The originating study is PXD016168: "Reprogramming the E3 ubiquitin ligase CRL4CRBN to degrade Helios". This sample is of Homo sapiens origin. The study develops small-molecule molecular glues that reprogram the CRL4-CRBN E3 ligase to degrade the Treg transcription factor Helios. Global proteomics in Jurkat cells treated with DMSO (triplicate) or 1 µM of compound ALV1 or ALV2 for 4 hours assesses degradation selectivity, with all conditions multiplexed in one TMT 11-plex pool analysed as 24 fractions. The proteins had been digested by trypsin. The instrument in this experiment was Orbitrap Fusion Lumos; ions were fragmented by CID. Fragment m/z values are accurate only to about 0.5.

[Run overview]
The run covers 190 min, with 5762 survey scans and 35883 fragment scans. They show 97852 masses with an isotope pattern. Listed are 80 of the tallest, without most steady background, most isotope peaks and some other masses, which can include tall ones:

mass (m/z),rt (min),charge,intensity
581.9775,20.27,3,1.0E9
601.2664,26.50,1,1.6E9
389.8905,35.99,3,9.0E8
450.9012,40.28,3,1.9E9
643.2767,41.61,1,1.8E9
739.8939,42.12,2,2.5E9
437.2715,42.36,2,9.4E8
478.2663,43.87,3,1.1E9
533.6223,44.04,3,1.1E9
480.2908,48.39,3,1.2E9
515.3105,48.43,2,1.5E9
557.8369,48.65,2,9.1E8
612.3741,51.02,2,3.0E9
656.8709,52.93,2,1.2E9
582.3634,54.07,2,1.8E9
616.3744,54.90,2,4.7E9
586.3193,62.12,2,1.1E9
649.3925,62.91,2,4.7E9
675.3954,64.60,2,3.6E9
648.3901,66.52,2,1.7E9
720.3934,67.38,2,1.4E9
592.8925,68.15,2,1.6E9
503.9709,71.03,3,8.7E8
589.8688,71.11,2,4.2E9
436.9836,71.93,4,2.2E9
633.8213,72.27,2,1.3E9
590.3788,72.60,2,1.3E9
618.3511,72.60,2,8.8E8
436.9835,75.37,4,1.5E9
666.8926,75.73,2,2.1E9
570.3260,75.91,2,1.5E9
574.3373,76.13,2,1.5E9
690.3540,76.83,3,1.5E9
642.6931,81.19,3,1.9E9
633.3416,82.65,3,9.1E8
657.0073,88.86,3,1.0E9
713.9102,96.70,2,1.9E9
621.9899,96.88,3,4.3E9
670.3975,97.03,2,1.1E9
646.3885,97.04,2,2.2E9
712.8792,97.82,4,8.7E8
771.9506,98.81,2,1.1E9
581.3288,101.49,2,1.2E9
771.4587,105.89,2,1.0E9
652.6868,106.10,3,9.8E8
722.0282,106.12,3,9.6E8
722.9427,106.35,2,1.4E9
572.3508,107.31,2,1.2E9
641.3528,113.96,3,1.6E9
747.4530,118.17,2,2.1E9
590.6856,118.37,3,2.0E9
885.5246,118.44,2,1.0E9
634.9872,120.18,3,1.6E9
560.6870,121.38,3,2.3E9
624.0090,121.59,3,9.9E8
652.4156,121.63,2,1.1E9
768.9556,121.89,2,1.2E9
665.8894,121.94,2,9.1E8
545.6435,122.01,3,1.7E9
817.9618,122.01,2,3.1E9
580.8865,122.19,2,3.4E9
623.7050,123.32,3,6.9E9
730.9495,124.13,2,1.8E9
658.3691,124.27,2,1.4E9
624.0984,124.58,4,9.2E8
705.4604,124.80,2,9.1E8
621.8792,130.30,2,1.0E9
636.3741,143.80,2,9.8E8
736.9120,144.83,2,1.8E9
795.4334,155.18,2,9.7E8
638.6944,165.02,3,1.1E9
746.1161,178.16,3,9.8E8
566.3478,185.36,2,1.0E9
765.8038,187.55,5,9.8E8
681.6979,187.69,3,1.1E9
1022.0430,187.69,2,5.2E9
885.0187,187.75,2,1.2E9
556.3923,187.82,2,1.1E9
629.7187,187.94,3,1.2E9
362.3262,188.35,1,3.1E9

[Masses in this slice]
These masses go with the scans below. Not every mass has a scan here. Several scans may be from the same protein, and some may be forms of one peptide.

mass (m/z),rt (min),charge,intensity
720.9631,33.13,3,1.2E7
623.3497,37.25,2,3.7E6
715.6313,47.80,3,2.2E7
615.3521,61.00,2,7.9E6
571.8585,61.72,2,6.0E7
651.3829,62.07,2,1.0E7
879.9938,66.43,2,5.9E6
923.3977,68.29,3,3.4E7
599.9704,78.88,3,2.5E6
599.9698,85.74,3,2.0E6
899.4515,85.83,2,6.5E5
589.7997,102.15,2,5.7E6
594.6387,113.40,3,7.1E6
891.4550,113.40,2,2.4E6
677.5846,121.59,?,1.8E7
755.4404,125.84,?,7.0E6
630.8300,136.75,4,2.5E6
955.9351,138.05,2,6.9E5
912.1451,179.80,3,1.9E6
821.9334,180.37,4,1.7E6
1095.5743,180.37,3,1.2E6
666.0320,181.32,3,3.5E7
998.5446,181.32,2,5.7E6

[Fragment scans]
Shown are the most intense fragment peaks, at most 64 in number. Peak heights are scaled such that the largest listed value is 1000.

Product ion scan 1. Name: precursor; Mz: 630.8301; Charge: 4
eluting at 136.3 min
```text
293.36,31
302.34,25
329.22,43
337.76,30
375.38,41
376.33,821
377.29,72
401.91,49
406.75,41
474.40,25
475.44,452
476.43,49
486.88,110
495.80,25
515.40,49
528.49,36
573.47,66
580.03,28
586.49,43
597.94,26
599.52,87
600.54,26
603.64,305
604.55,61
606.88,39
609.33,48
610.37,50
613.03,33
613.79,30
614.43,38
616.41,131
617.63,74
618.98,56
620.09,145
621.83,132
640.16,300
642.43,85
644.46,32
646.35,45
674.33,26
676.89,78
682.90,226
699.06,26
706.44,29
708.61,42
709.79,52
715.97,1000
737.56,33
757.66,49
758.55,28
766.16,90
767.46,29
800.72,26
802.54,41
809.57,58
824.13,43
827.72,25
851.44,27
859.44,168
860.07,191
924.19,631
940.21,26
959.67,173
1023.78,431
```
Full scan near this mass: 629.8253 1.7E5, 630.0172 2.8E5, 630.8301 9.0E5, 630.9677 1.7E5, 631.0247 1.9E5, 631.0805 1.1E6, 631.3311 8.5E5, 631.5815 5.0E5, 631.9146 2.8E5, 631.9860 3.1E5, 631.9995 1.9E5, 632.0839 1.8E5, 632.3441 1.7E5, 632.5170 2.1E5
Match: (tmt)-ESPVC(cam)TSGWYHLAEAQVK(tmt)
Match confidence: secure, 99%
From: Superkiller complex protein 3 (SKIC3, Q6PGP7)
Explained peaks: [(376.33, "y1"), (377.29, "y1 isotope"), (475.44, "y2"), (476.43, "y2 isotope"), (515.40, "a3"), (603.64, "y3"), (604.55, "y3 isotope"), (642.43, "b4"), (644.46, "y9 2+"), (737.56, "y10 2+"), (766.16, "y11 2+"), (767.46, "b11 2+"), (802.54, "b5"), (809.57, "y12 2+"), (824.13, "b12 2+"), (859.44, "b13 2+"), (924.19, "b14 2+"), (940.21, "y14 2+"), (959.67, "b15 2+"), (1023.78, "b16 2+")]

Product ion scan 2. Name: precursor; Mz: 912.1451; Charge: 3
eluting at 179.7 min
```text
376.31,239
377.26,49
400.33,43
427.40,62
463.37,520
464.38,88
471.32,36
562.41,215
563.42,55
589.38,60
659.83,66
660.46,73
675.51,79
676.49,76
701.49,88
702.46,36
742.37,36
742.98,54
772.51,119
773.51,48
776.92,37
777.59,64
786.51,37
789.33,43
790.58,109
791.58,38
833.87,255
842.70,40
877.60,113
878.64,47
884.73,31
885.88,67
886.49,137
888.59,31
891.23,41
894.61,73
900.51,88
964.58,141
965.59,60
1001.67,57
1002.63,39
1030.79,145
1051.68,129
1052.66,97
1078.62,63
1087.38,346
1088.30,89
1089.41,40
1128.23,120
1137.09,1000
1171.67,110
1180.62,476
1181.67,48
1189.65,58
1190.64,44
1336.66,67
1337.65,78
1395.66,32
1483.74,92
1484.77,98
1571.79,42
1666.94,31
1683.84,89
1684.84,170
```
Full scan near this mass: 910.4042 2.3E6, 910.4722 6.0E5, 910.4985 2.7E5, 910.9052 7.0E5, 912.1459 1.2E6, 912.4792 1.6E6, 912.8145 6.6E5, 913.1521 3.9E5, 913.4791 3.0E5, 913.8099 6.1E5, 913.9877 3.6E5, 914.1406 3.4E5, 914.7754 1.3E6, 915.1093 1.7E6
Match: (tmt)-AVATEANN(deam)STFFSISSSDLVSK(tmt)
Match confidence: probable, 90%
Close rivals: (tmt)-AVATEAN(deam)NSTFFSISSSDLVSK(tmt) - outside chance, 5%
From: Vacuolar protein sorting-associated protein 4B (VPS4B, O75351)
Explained peaks for the first candidate: [(376.31, "y1"), (377.26, "y1 isotope"), (400.33, "b2"), (463.37, "y2"), (464.38, "y2 isotope"), (471.32, "b3"), (562.41, "y3"), (563.42, "y3 isotope"), (659.83, "b11-H2O 2+"), (675.51, "y4"), (701.49, "b5"), (702.46, "b5 isotope"), (742.37, "b12 2+"), (772.51, "b6"), (776.92, "b13-H2O 2+"), (790.58, "y5"), (791.58, "y5 isotope"), (842.70, "b14 2+"), (877.60, "y6"), (878.64, "y6 isotope"), (885.88, "b15 2+"), (886.49, "b7"), (964.58, "y7"), (965.59, "y7 isotope"), (1001.67, "b8"), (1002.63, "b8 isotope"), (1030.79, "b18 2+"), (1051.68, "y8"), (1052.66, "y8 isotope"), (1087.38, "b19 2+"), (1189.65, "b10"), (1190.64, "b10 isotope"), (1336.66, "b11"), (1483.74, "b12"), (1484.77, "b12 isotope"), (1666.94, "b14-NH3"), (1683.84, "b14")]

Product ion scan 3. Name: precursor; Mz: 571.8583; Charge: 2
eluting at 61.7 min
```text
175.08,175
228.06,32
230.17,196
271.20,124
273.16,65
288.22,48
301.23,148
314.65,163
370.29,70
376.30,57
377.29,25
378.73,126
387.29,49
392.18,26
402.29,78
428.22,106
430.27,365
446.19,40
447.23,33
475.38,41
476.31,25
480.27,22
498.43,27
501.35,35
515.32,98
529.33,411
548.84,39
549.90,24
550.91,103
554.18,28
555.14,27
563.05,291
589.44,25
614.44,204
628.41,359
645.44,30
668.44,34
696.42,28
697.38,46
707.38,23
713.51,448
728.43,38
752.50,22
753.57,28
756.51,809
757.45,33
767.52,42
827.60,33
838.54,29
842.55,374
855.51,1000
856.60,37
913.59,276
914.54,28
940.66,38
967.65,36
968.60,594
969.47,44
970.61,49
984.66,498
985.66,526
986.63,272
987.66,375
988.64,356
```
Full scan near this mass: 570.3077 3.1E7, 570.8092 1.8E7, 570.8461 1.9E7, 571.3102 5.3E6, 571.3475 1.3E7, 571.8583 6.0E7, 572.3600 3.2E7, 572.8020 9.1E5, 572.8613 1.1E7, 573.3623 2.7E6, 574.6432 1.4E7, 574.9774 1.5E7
Match: (tmt)-AEVVQVIR
Match confidence: secure, 99%
From: Coiled-coil domain-containing protein 86 (CCDC86, Q9H6F5)
Explained peaks: [(175.08, "y1"), (271.20, "y2-NH3"), (273.16, "a1"), (288.22, "y2"), (301.23, "b1"), (370.29, "y3-NH3"), (387.29, "y3"), (402.29, "a2"), (430.27, "b2"), (501.35, "a3"), (515.32, "y4"), (529.33, "b3"), (563.05, "p-H2O 2+"), (614.44, "y5"), (628.41, "b4"), (696.42, "y6-NH3"), (713.51, "y6"), (728.43, "a5"), (756.51, "b5"), (757.45, "b5 isotope"), (838.54, "b6-NH3"), (842.55, "y7"), (855.51, "b6"), (856.60, "b6 isotope"), (940.66, "a7"), (968.60, "b7"), (969.47, "b7 isotope")]

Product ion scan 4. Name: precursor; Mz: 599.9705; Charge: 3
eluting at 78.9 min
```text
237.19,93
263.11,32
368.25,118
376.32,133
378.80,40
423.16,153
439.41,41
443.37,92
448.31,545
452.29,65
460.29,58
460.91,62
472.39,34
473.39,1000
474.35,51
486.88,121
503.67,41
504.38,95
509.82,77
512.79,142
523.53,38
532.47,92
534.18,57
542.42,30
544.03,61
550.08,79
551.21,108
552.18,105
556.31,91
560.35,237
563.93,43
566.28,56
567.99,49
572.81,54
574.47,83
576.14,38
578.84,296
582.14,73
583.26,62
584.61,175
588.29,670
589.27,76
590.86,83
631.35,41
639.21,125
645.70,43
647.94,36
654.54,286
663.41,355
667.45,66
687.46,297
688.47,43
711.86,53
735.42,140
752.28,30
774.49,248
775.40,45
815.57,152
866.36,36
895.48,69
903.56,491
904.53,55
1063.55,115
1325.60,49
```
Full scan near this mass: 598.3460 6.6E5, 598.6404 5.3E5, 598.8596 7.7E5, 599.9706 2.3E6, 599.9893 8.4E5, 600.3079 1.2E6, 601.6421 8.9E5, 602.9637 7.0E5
Match: (tmt)-MVNLSEC(cam)M(ox)DPK(tmt)
Match confidence: secure, 99%
From: Ubiquitin-like modifier-activating enzyme ATG7 (ATG7, O95352)
Explained peaks: [(237.19, "y2 2+"), (368.25, "y4 2+"), (376.32, "y1"), (378.80, "b5-H2O 2+"), (443.37, "b6-H2O 2+"), (448.31, "y5 2+"), (452.29, "b6 2+"), (460.29, "b2"), (473.39, "y2"), (474.35, "y2 isotope"), (512.79, "y6 2+"), (532.47, "b7 2+"), (556.31, "y7 2+ or b3-H2O"), (574.47, "b3"), (588.29, "y3"), (589.27, "y3 isotope"), (654.54, "b9-H2O 2+"), (663.41, "b9 2+"), (687.46, "b4"), (688.47, "b4 isotope"), (711.86, "b10 2+"), (735.42, "y4"), (774.49, "b5"), (775.40, "b5 isotope"), (895.48, "y5"), (903.56, "b6"), (904.53, "b6 isotope"), (1063.55, "b7"), (1325.60, "b9")]

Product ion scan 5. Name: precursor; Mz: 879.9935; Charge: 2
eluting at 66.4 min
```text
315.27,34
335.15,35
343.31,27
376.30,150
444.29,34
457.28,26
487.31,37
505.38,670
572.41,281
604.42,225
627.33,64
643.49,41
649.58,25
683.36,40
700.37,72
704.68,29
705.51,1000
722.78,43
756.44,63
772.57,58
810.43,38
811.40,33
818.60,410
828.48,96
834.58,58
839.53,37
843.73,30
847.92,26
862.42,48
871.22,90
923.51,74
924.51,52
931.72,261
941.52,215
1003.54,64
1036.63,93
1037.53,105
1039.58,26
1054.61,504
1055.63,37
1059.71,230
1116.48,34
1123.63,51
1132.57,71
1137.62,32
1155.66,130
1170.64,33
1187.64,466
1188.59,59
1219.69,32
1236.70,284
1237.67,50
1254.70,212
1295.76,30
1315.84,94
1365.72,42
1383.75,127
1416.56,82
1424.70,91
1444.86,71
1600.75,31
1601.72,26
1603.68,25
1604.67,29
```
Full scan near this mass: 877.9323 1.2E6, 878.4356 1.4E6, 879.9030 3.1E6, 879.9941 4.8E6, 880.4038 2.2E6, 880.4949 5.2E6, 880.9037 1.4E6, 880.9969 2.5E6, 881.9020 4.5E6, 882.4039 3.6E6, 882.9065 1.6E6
Match: SQVEQQQLITVEK(tmt)
Match confidence: secure, 99%
From: ATPase family AAA domain-containing protein 2 (ATAD2, Q6PL18)
Explained peaks: [(315.27, "b3"), (376.30, "y1"), (444.29, "b4"), (487.31, "y2-H2O"), (505.38, "y2"), (572.41, "b5"), (604.42, "y3"), (683.36, "b6-NH3"), (700.37, "b6"), (705.51, "y4"), (772.57, "y11 2+"), (810.43, "b7-H2O"), (818.60, "y5"), (828.48, "b7"), (871.22, "p-H2O 2+"), (923.51, "b8-H2O"), (931.72, "y6"), (941.52, "b8"), (1036.63, "b9-H2O"), (1037.53, "b9-NH3"), (1054.61, "b9"), (1055.63, "b9 isotope"), (1059.71, "y7"), (1137.62, "b10-H2O"), (1155.66, "b10"), (1187.64, "y8"), (1188.59, "y8 isotope"), (1236.70, "b11-H2O"), (1254.70, "b11"), (1315.84, "y9"), (1365.72, "b12-H2O"), (1383.75, "b12"), (1444.86, "y10")]

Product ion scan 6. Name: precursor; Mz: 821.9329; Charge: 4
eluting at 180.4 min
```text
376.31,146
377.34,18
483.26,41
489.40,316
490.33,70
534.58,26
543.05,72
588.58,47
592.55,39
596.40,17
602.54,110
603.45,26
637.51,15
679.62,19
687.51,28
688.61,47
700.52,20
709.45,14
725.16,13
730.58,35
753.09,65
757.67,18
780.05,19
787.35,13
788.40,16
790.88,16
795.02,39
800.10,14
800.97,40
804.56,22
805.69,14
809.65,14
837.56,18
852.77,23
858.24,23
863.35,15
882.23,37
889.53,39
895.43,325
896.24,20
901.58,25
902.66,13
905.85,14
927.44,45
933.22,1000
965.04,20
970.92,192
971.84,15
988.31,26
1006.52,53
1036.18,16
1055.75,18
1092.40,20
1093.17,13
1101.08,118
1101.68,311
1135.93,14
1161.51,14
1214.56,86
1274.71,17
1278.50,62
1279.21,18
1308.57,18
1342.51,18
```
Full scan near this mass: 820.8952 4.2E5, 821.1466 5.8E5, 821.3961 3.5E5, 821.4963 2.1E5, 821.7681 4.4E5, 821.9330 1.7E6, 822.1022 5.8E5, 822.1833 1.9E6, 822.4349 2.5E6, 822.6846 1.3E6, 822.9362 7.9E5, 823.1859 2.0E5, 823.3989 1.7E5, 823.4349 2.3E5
Match: (tmt)-ENTITINC(cam)VTFPHPDTMPEQQLLK(tmt)
Match confidence: secure, 99%
From: Growth arrest-specific protein 7 (GAS7, O60861)
Explained peaks: [(376.31, "y1"), (377.34, "y1 isotope"), (489.40, "y2"), (490.33, "y2 isotope"), (543.05, "y7 2+"), (602.54, "y3"), (603.45, "y3 isotope"), (687.51, "b4"), (730.58, "y4"), (882.23, "y13 2+"), (901.58, "b6"), (902.66, "b6 isotope"), (927.44, "b14 2+"), (1101.08, "b17 2+"), (1214.56, "b19 2+")]

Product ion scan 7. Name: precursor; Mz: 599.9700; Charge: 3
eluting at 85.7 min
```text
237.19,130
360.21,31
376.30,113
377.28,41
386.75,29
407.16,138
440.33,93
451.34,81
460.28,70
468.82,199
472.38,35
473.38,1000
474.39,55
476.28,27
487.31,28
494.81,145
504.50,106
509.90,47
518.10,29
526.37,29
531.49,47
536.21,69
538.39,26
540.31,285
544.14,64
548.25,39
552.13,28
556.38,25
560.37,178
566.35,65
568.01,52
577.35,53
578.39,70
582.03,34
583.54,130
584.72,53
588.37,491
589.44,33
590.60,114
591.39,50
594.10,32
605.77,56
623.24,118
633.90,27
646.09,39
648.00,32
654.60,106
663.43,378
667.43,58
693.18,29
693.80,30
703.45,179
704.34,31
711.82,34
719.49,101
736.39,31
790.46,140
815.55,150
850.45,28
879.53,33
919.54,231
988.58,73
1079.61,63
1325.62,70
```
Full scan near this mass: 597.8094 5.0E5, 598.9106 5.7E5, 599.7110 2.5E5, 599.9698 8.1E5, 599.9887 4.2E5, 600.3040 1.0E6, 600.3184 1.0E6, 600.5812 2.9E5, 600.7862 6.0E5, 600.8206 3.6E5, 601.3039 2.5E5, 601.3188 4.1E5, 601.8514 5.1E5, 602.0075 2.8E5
The same precursor as scan 4, but 7 min later. A modification may sit on another residue here, which would move the fragments between the two sites. Recurring here: that scan's b9, b9 2+, y1, y2, y2 2+ and y3.
Match: (tmt)-M(ox)VNLSEC(cam)MDPK(tmt)
Match confidence: secure, 99%
From: Ubiquitin-like modifier-activating enzyme ATG7 (ATG7, O95352)
Explained peaks: [(237.19, "y2 2+"), (360.21, "y4 2+"), (376.30, "y1"), (386.75, "b5-H2O 2+"), (440.33, "y5 2+"), (451.34, "b6-H2O 2+"), (460.28, "b6 2+"), (473.38, "y2"), (474.39, "y2 isotope"), (476.28, "b2"), (540.31, "b7 2+"), (548.25, "y7 2+"), (588.37, "y3"), (589.44, "y3 isotope"), (605.77, "b8 2+"), (654.60, "b9-H2O 2+"), (663.43, "b9 2+"), (703.45, "b4"), (704.34, "b4 isotope"), (719.49, "y4"), (790.46, "b5"), (879.53, "y5"), (919.54, "b6"), (1079.61, "b7"), (1325.62, "b9")]

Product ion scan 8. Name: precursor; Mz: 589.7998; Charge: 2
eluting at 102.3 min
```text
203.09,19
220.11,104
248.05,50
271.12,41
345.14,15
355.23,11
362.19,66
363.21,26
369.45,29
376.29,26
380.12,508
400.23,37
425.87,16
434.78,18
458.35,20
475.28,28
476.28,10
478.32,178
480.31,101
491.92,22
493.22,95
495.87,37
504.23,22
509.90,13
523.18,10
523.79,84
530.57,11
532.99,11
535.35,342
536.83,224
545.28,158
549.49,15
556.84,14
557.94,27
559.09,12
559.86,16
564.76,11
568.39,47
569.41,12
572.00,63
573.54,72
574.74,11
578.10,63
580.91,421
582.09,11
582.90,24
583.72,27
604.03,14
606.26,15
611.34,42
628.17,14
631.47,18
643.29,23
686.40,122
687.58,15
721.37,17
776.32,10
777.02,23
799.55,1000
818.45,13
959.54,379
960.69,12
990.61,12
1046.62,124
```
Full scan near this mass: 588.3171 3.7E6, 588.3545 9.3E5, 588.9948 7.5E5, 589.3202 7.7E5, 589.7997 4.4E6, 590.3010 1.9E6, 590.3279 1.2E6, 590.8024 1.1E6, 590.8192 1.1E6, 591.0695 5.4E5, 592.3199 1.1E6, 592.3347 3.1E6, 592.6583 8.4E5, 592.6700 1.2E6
Match: (tmt)-DIDLIC(cam)SN
Match confidence: secure, 99%
From: ATPase family AAA domain-containing protein 2 (ATAD2, Q6PL18) (or a close relative)
Explained peaks: [(220.11, "y2"), (362.19, "y3-H2O"), (380.12, "y3"), (458.35, "b2"), (475.28, "y4-H2O"), (493.22, "y4"), (545.28, "a3"), (580.91, "p-H2O 2+"), (686.40, "b4"), (687.58, "b4 isotope"), (799.55, "b5"), (959.54, "b6"), (960.69, "b6 isotope"), (1046.62, "b7")]

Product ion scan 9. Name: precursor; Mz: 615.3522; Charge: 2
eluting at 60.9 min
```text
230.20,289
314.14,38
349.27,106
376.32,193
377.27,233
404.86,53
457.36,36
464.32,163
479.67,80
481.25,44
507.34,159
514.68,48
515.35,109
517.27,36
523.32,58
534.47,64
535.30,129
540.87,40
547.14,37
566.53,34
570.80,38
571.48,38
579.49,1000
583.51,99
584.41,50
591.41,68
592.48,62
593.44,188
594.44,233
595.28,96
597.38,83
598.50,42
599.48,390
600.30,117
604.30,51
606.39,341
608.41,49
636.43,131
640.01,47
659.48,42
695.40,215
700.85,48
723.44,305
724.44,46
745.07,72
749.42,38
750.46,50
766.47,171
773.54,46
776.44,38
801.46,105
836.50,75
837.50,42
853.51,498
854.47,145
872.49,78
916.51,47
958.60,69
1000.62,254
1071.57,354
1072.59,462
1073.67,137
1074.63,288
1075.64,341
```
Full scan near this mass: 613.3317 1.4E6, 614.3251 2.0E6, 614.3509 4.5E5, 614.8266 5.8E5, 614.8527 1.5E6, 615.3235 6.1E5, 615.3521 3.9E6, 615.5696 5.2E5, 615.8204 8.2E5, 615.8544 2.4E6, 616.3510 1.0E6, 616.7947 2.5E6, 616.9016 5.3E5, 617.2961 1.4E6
Match: (tmt)-FSATSMK(tmt)
Match confidence: secure, 99%
From: Nischarin (NISCH, Q9Y2I1)
Explained peaks: [(349.27, "a1"), (376.32, "y1"), (377.27, "b1"), (464.32, "b2"), (507.34, "y2 or a3"), (517.27, "b3-H2O"), (535.30, "b3"), (594.44, "y3"), (595.28, "y3 isotope"), (606.39, "p-H2O 2+"), (608.41, "a4"), (636.43, "b4"), (695.40, "y4"), (723.44, "b5"), (724.44, "b5 isotope"), (749.42, "y5-NH3"), (766.47, "y5"), (853.51, "y6"), (854.47, "b6")]

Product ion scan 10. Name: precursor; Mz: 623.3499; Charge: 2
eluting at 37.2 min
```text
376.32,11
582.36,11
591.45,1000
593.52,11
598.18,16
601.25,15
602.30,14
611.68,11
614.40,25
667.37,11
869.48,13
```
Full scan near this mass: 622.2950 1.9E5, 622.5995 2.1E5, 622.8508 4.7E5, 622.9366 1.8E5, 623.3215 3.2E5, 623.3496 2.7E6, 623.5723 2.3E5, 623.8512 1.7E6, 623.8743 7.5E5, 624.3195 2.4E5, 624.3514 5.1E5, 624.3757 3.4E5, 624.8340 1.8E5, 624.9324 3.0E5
Match: (tmt)-FSATSM(ox)K(tmt)
Match confidence: probable, 90%
From: Nischarin (NISCH, Q9Y2I1)
Explained peaks: [(376.32, "y1"), (614.40, "p-H2O 2+")]

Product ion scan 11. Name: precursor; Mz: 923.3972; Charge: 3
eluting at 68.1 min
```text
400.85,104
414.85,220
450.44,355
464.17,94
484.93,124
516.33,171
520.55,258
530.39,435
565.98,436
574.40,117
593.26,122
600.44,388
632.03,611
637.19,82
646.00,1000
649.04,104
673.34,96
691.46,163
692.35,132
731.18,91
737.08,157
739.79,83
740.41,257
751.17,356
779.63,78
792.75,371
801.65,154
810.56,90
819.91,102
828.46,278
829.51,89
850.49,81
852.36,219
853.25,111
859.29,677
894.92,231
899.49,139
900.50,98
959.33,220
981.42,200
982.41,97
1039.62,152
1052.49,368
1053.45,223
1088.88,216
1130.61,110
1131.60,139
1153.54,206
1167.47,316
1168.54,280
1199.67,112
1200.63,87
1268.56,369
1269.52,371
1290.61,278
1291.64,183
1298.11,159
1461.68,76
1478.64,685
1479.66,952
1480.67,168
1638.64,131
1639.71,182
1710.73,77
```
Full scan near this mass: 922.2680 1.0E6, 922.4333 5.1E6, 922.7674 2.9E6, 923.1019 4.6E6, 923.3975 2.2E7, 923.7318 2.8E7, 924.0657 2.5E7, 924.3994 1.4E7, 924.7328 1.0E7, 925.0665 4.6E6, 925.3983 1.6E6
Match: (tmt)-C(cam)LSTHAC(cam)AC(cam)PLTDAEC(cam)VEC(cam)ER
Match confidence: secure, 99%
From: Zinc finger protein 330 (ZNF330, Q9Y3S2)
Explained peaks: [(414.85, "b5 2+"), (450.44, "b6 2+"), (464.17, "y3"), (530.39, "b7 2+"), (565.98, "b8 2+"), (593.26, "y4"), (646.00, "b9 2+"), (673.34, "b4-H2O"), (691.46, "y11 2+ or b4"), (692.35, "y5"), (739.79, "y12 2+"), (751.17, "b11 2+"), (801.65, "b12 2+"), (819.91, "y13 2+"), (828.46, "b5"), (829.51, "b5 isotope"), (852.36, "y6"), (853.25, "y6 isotope"), (859.29, "b13 2+"), (899.49, "b6"), (900.50, "b6 isotope"), (959.33, "b15 2+"), (981.42, "y7"), (982.41, "y7 isotope"), (1039.62, "y17 2+"), (1052.49, "y8"), (1053.45, "y8 isotope"), (1088.88, "b17 2+"), (1130.61, "b8"), (1167.47, "y9"), (1168.54, "y9 isotope"), (1268.56, "y10"), (1269.52, "y10 isotope"), (1290.61, "b9"), (1291.64, "b9 isotope"), (1461.68, "y12-NH3"), (1478.64, "y12"), (1638.64, "y13")]

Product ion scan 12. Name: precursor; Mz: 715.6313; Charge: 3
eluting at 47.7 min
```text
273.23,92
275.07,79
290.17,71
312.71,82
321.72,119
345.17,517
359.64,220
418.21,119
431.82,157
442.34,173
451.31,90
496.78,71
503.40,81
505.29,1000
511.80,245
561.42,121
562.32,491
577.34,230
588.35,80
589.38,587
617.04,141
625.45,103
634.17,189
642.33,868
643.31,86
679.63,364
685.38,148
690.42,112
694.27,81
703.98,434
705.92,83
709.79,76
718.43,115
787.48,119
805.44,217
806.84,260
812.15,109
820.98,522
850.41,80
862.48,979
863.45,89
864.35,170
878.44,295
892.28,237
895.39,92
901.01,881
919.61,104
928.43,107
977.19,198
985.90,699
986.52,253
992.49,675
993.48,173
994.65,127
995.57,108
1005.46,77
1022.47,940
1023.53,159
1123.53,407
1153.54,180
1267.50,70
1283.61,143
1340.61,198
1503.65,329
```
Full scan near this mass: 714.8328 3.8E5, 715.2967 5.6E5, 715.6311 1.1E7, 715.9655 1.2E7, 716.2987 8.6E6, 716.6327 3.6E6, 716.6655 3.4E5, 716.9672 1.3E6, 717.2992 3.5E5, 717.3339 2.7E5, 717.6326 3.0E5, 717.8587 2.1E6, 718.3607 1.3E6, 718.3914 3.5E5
Match: (tmt)-DPFEC(cam)NMC(cam)GYHSQDR
Match confidence: secure, 99%
From: DNA-binding protein Ikaros (IKZF1, Q13422)
Explained peaks: [(273.23, "y2-NH3"), (290.17, "y2"), (321.72, "y5 2+"), (345.17, "b1"), (418.21, "y3"), (431.82, "y7 2+"), (442.34, "b2"), (496.78, "b6 2+"), (505.29, "y4"), (511.80, "y8 2+"), (561.42, "a3"), (562.32, "b7 2+"), (577.34, "y9 2+"), (589.38, "b3"), (634.17, "y10 2+"), (642.33, "y5"), (643.31, "y5 isotope"), (690.42, "a4"), (709.79, "p-H2O 3+"), (718.43, "b4"), (787.48, "y6-H2O"), (805.44, "y6"), (820.98, "b11 2+"), (850.41, "a5"), (862.48, "y7"), (863.45, "y7 isotope"), (864.35, "b12 2+"), (878.44, "b5"), (901.01, "y14 2+"), (919.61, "b13-H2O 2+"), (928.43, "b13 2+"), (985.90, "b14 2+"), (992.49, "b6"), (993.48, "b6 isotope"), (1005.46, "y8-NH3"), (1022.47, "y8"), (1023.53, "y8 isotope"), (1123.53, "b7"), (1153.54, "y9"), (1267.50, "y10"), (1283.61, "b8"), (1340.61, "b9"), (1503.65, "b10")]

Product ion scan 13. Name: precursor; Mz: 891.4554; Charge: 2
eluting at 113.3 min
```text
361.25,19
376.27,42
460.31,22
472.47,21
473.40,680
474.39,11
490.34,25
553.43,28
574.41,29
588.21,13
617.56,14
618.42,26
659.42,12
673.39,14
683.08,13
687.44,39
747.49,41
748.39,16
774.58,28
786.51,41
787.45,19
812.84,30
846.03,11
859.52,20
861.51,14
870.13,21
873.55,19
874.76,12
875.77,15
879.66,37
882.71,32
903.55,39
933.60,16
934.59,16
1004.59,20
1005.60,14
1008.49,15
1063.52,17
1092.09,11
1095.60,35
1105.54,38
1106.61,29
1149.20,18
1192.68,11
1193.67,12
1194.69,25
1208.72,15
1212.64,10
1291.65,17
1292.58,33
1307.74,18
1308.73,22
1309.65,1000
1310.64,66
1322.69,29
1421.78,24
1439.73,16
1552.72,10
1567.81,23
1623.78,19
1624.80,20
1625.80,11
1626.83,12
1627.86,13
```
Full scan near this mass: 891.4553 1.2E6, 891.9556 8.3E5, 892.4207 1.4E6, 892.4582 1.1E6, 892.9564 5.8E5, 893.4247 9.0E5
Relative to scan 7, the neutral mass is about 15.99 Da lighter. The peaks in common include scan 7's y1 and y2. Shifted by that mass: scan 7's b2 to 460.31, b4 to 687.44, b5 to 774.58, b6 to 903.55, b9 to 1309.65.
Match: (tmt)-MVNLSEC(cam)MDPK(tmt)
Match confidence: secure, 99%
From: Ubiquitin-like modifier-activating enzyme ATG7 (ATG7, O95352)
Explained peaks: [(376.27, "y1"), (460.31, "b2"), (473.40, "y2"), (474.39, "y2 isotope"), (574.41, "b3"), (687.44, "b4"), (774.58, "b5"), (882.71, "p-H2O 2+"), (903.55, "b6"), (1095.60, "y7"), (1194.69, "b8"), (1292.58, "b9-NH3"), (1309.65, "b9"), (1310.64, "b9 isotope"), (1322.69, "y9"), (1421.78, "y10")]

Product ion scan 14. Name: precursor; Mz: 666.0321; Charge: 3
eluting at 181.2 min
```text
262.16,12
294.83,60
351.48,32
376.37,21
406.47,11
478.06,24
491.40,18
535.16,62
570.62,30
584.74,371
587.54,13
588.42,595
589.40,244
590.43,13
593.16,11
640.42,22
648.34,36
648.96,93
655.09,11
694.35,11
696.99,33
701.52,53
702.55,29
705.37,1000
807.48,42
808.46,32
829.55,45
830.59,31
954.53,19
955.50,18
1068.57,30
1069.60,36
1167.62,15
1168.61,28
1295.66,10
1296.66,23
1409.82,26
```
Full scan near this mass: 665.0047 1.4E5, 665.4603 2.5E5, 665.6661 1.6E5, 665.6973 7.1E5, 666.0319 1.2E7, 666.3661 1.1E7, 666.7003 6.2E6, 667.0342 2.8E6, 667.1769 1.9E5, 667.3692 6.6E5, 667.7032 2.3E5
Match: (tmt)-DYGEIFNVQLPDK(tmt)
Match confidence: secure, 99%
From: ATPase family AAA domain-containing protein 2 (ATAD2, Q6PL18)
Explained peaks: [(294.83, "y3 2+"), (351.48, "y4 2+"), (376.37, "y1"), (478.06, "b6 2+"), (491.40, "y2"), (584.74, "b8 2+"), (588.42, "y3"), (589.40, "y3 isotope"), (648.34, "b9 2+"), (694.35, "b4"), (701.52, "y4"), (702.55, "y4 isotope"), (705.37, "b10 2+"), (807.48, "b5"), (829.55, "y5"), (830.59, "y5 isotope"), (954.53, "b6"), (1068.57, "b7"), (1167.62, "b8"), (1295.66, "b9")]

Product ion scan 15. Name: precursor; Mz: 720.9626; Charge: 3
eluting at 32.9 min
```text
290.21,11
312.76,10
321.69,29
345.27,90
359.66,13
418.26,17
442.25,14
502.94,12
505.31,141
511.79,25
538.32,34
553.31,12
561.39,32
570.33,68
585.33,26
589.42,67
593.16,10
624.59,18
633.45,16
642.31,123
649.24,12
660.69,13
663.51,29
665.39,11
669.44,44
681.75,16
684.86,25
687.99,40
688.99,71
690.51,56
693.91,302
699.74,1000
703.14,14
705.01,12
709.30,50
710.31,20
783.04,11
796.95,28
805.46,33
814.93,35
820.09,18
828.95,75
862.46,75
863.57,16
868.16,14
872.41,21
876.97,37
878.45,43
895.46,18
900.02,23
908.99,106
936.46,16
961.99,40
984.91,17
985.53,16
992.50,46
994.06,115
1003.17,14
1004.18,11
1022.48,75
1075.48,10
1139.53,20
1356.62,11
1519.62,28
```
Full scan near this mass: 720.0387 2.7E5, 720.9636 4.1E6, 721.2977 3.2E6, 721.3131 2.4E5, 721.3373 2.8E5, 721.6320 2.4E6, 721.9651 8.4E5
Relative to scan 12, the neutral mass is about 15.99 Da heavier. Shared peaks include that scan's b6, y4, y5, y5 2+, y6, y7, y8 and y8 2+. Moved by the same mass, divided by the ion's charge: that scan's b7 to 1139.53, b7 2+ to 570.33, b9 to 1356.62, b10 to 1519.62, b11 2+ to 828.95.
Match: (tmt)-DPFEC(cam)NM(ox)C(cam)GYHSQDR
Match confidence: secure, 99%
From: DNA-binding protein Ikaros (IKZF1, Q13422)
Explained peaks: [(321.69, "y5 2+"), (345.27, "b1"), (505.31, "y4"), (511.79, "y8 2+"), (570.33, "b7 2+"), (585.33, "y9 2+"), (589.42, "b3"), (642.31, "y5"), (690.51, "a4"), (805.46, "y6"), (828.95, "b11 2+"), (862.46, "y7"), (863.57, "y7 isotope"), (872.41, "b12 2+"), (878.45, "b5"), (900.02, "y14-H2O 2+"), (908.99, "y14 2+"), (992.50, "b6"), (994.06, "b14 2+"), (1022.48, "y8"), (1139.53, "b7"), (1356.62, "b9"), (1519.62, "b10")]

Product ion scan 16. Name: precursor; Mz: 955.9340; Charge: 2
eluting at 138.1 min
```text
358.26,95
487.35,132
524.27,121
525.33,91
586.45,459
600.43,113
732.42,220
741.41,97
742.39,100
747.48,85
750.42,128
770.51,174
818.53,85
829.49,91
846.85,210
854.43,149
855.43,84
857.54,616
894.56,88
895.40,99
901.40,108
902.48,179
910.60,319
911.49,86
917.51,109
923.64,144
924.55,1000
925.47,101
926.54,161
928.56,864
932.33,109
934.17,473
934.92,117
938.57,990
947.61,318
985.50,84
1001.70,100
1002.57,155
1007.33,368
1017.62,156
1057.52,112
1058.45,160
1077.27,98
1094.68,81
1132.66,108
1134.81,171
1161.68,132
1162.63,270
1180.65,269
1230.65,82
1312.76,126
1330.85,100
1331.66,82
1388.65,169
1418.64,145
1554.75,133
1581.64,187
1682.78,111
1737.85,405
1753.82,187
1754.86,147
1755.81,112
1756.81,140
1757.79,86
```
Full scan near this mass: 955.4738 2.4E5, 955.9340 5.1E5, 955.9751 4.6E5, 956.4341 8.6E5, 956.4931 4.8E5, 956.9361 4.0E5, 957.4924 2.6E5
Match: (tmt)-TYSC(cam)IFC(cam)PESFDR
Match confidence: probable, 90%
From: PR domain zinc finger protein 10 (PRDM10, Q9NQV6)
Explained peaks: [(524.27, "y4"), (732.42, "y6-H2O"), (741.41, "b4"), (750.42, "y6"), (854.43, "b5"), (855.43, "b5 isotope"), (910.60, "y7"), (911.49, "y7 isotope"), (1057.52, "y8"), (1161.68, "b7")]

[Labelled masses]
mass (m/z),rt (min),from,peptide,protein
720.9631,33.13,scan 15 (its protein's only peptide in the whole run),(tmt)-DPFEC(cam)NM(ox)C(cam)GYHSQDR,IKZF1 (rests on one peptide)
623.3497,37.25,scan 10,(tmt)-FSATSM(ox)K(tmt),NISCH
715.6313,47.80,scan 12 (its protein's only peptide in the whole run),(tmt)-DPFEC(cam)NMC(cam)GYHSQDR,IKZF1 (rests on one peptide)
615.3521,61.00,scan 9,(tmt)-FSATSMK(tmt),NISCH
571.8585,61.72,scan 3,(tmt)-AEVVQVIR,CCDC86
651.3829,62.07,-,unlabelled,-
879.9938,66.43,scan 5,SQVEQQQLITVEK(tmt),ATAD2
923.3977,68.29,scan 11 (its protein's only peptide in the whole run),(tmt)-C(cam)LSTHAC(cam)AC(cam)PLTDAEC(cam)VEC(cam)ER,ZNF330 (rests on one peptide)
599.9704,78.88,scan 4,(tmt)-MVNLSEC(cam)M(ox)DPK(tmt),ATG7
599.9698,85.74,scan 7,(tmt)-M(ox)VNLSEC(cam)MDPK(tmt),ATG7
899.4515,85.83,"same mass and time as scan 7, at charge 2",(tmt)-M(ox)VNLSEC(cam)MDPK(tmt),ATG7
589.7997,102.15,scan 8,(tmt)-DIDLIC(cam)SN,ATAD2 (or a close relative)
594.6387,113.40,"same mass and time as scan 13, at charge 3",(tmt)-MVNLSEC(cam)MDPK(tmt),ATG7
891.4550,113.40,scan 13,(tmt)-MVNLSEC(cam)MDPK(tmt),ATG7
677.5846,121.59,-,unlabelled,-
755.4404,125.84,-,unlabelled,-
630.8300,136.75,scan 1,(tmt)-ESPVC(cam)TSGWYHLAEAQVK(tmt),SKIC3
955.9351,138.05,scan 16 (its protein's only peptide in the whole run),(tmt)-TYSC(cam)IFC(cam)PESFDR,PRDM10 (rests on one peptide)
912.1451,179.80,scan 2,(tmt)-AVATEANN(deam)STFFSISSSDLVSK(tmt) (site uncertain),VPS4B
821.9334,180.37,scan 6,(tmt)-ENTITINC(cam)VTFPHPDTMPEQQLLK(tmt),GAS7
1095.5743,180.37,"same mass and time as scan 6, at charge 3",(tmt)-ENTITINC(cam)VTFPHPDTMPEQQLLK(tmt),GAS7
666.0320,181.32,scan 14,(tmt)-DYGEIFNVQLPDK(tmt),ATAD2
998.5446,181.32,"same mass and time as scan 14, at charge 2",(tmt)-DYGEIFNVQLPDK(tmt),ATAD2

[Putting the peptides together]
- Scans 5, 8 and 14: 3 peptides of ATPase family AAA domain-containing protein 2 (ATAD2, Q6PL18). These scans cover residues 914-926, 1052-1059 and 1302-1314 of its 1390 residues. 1 of the peptides could also come from a close relative.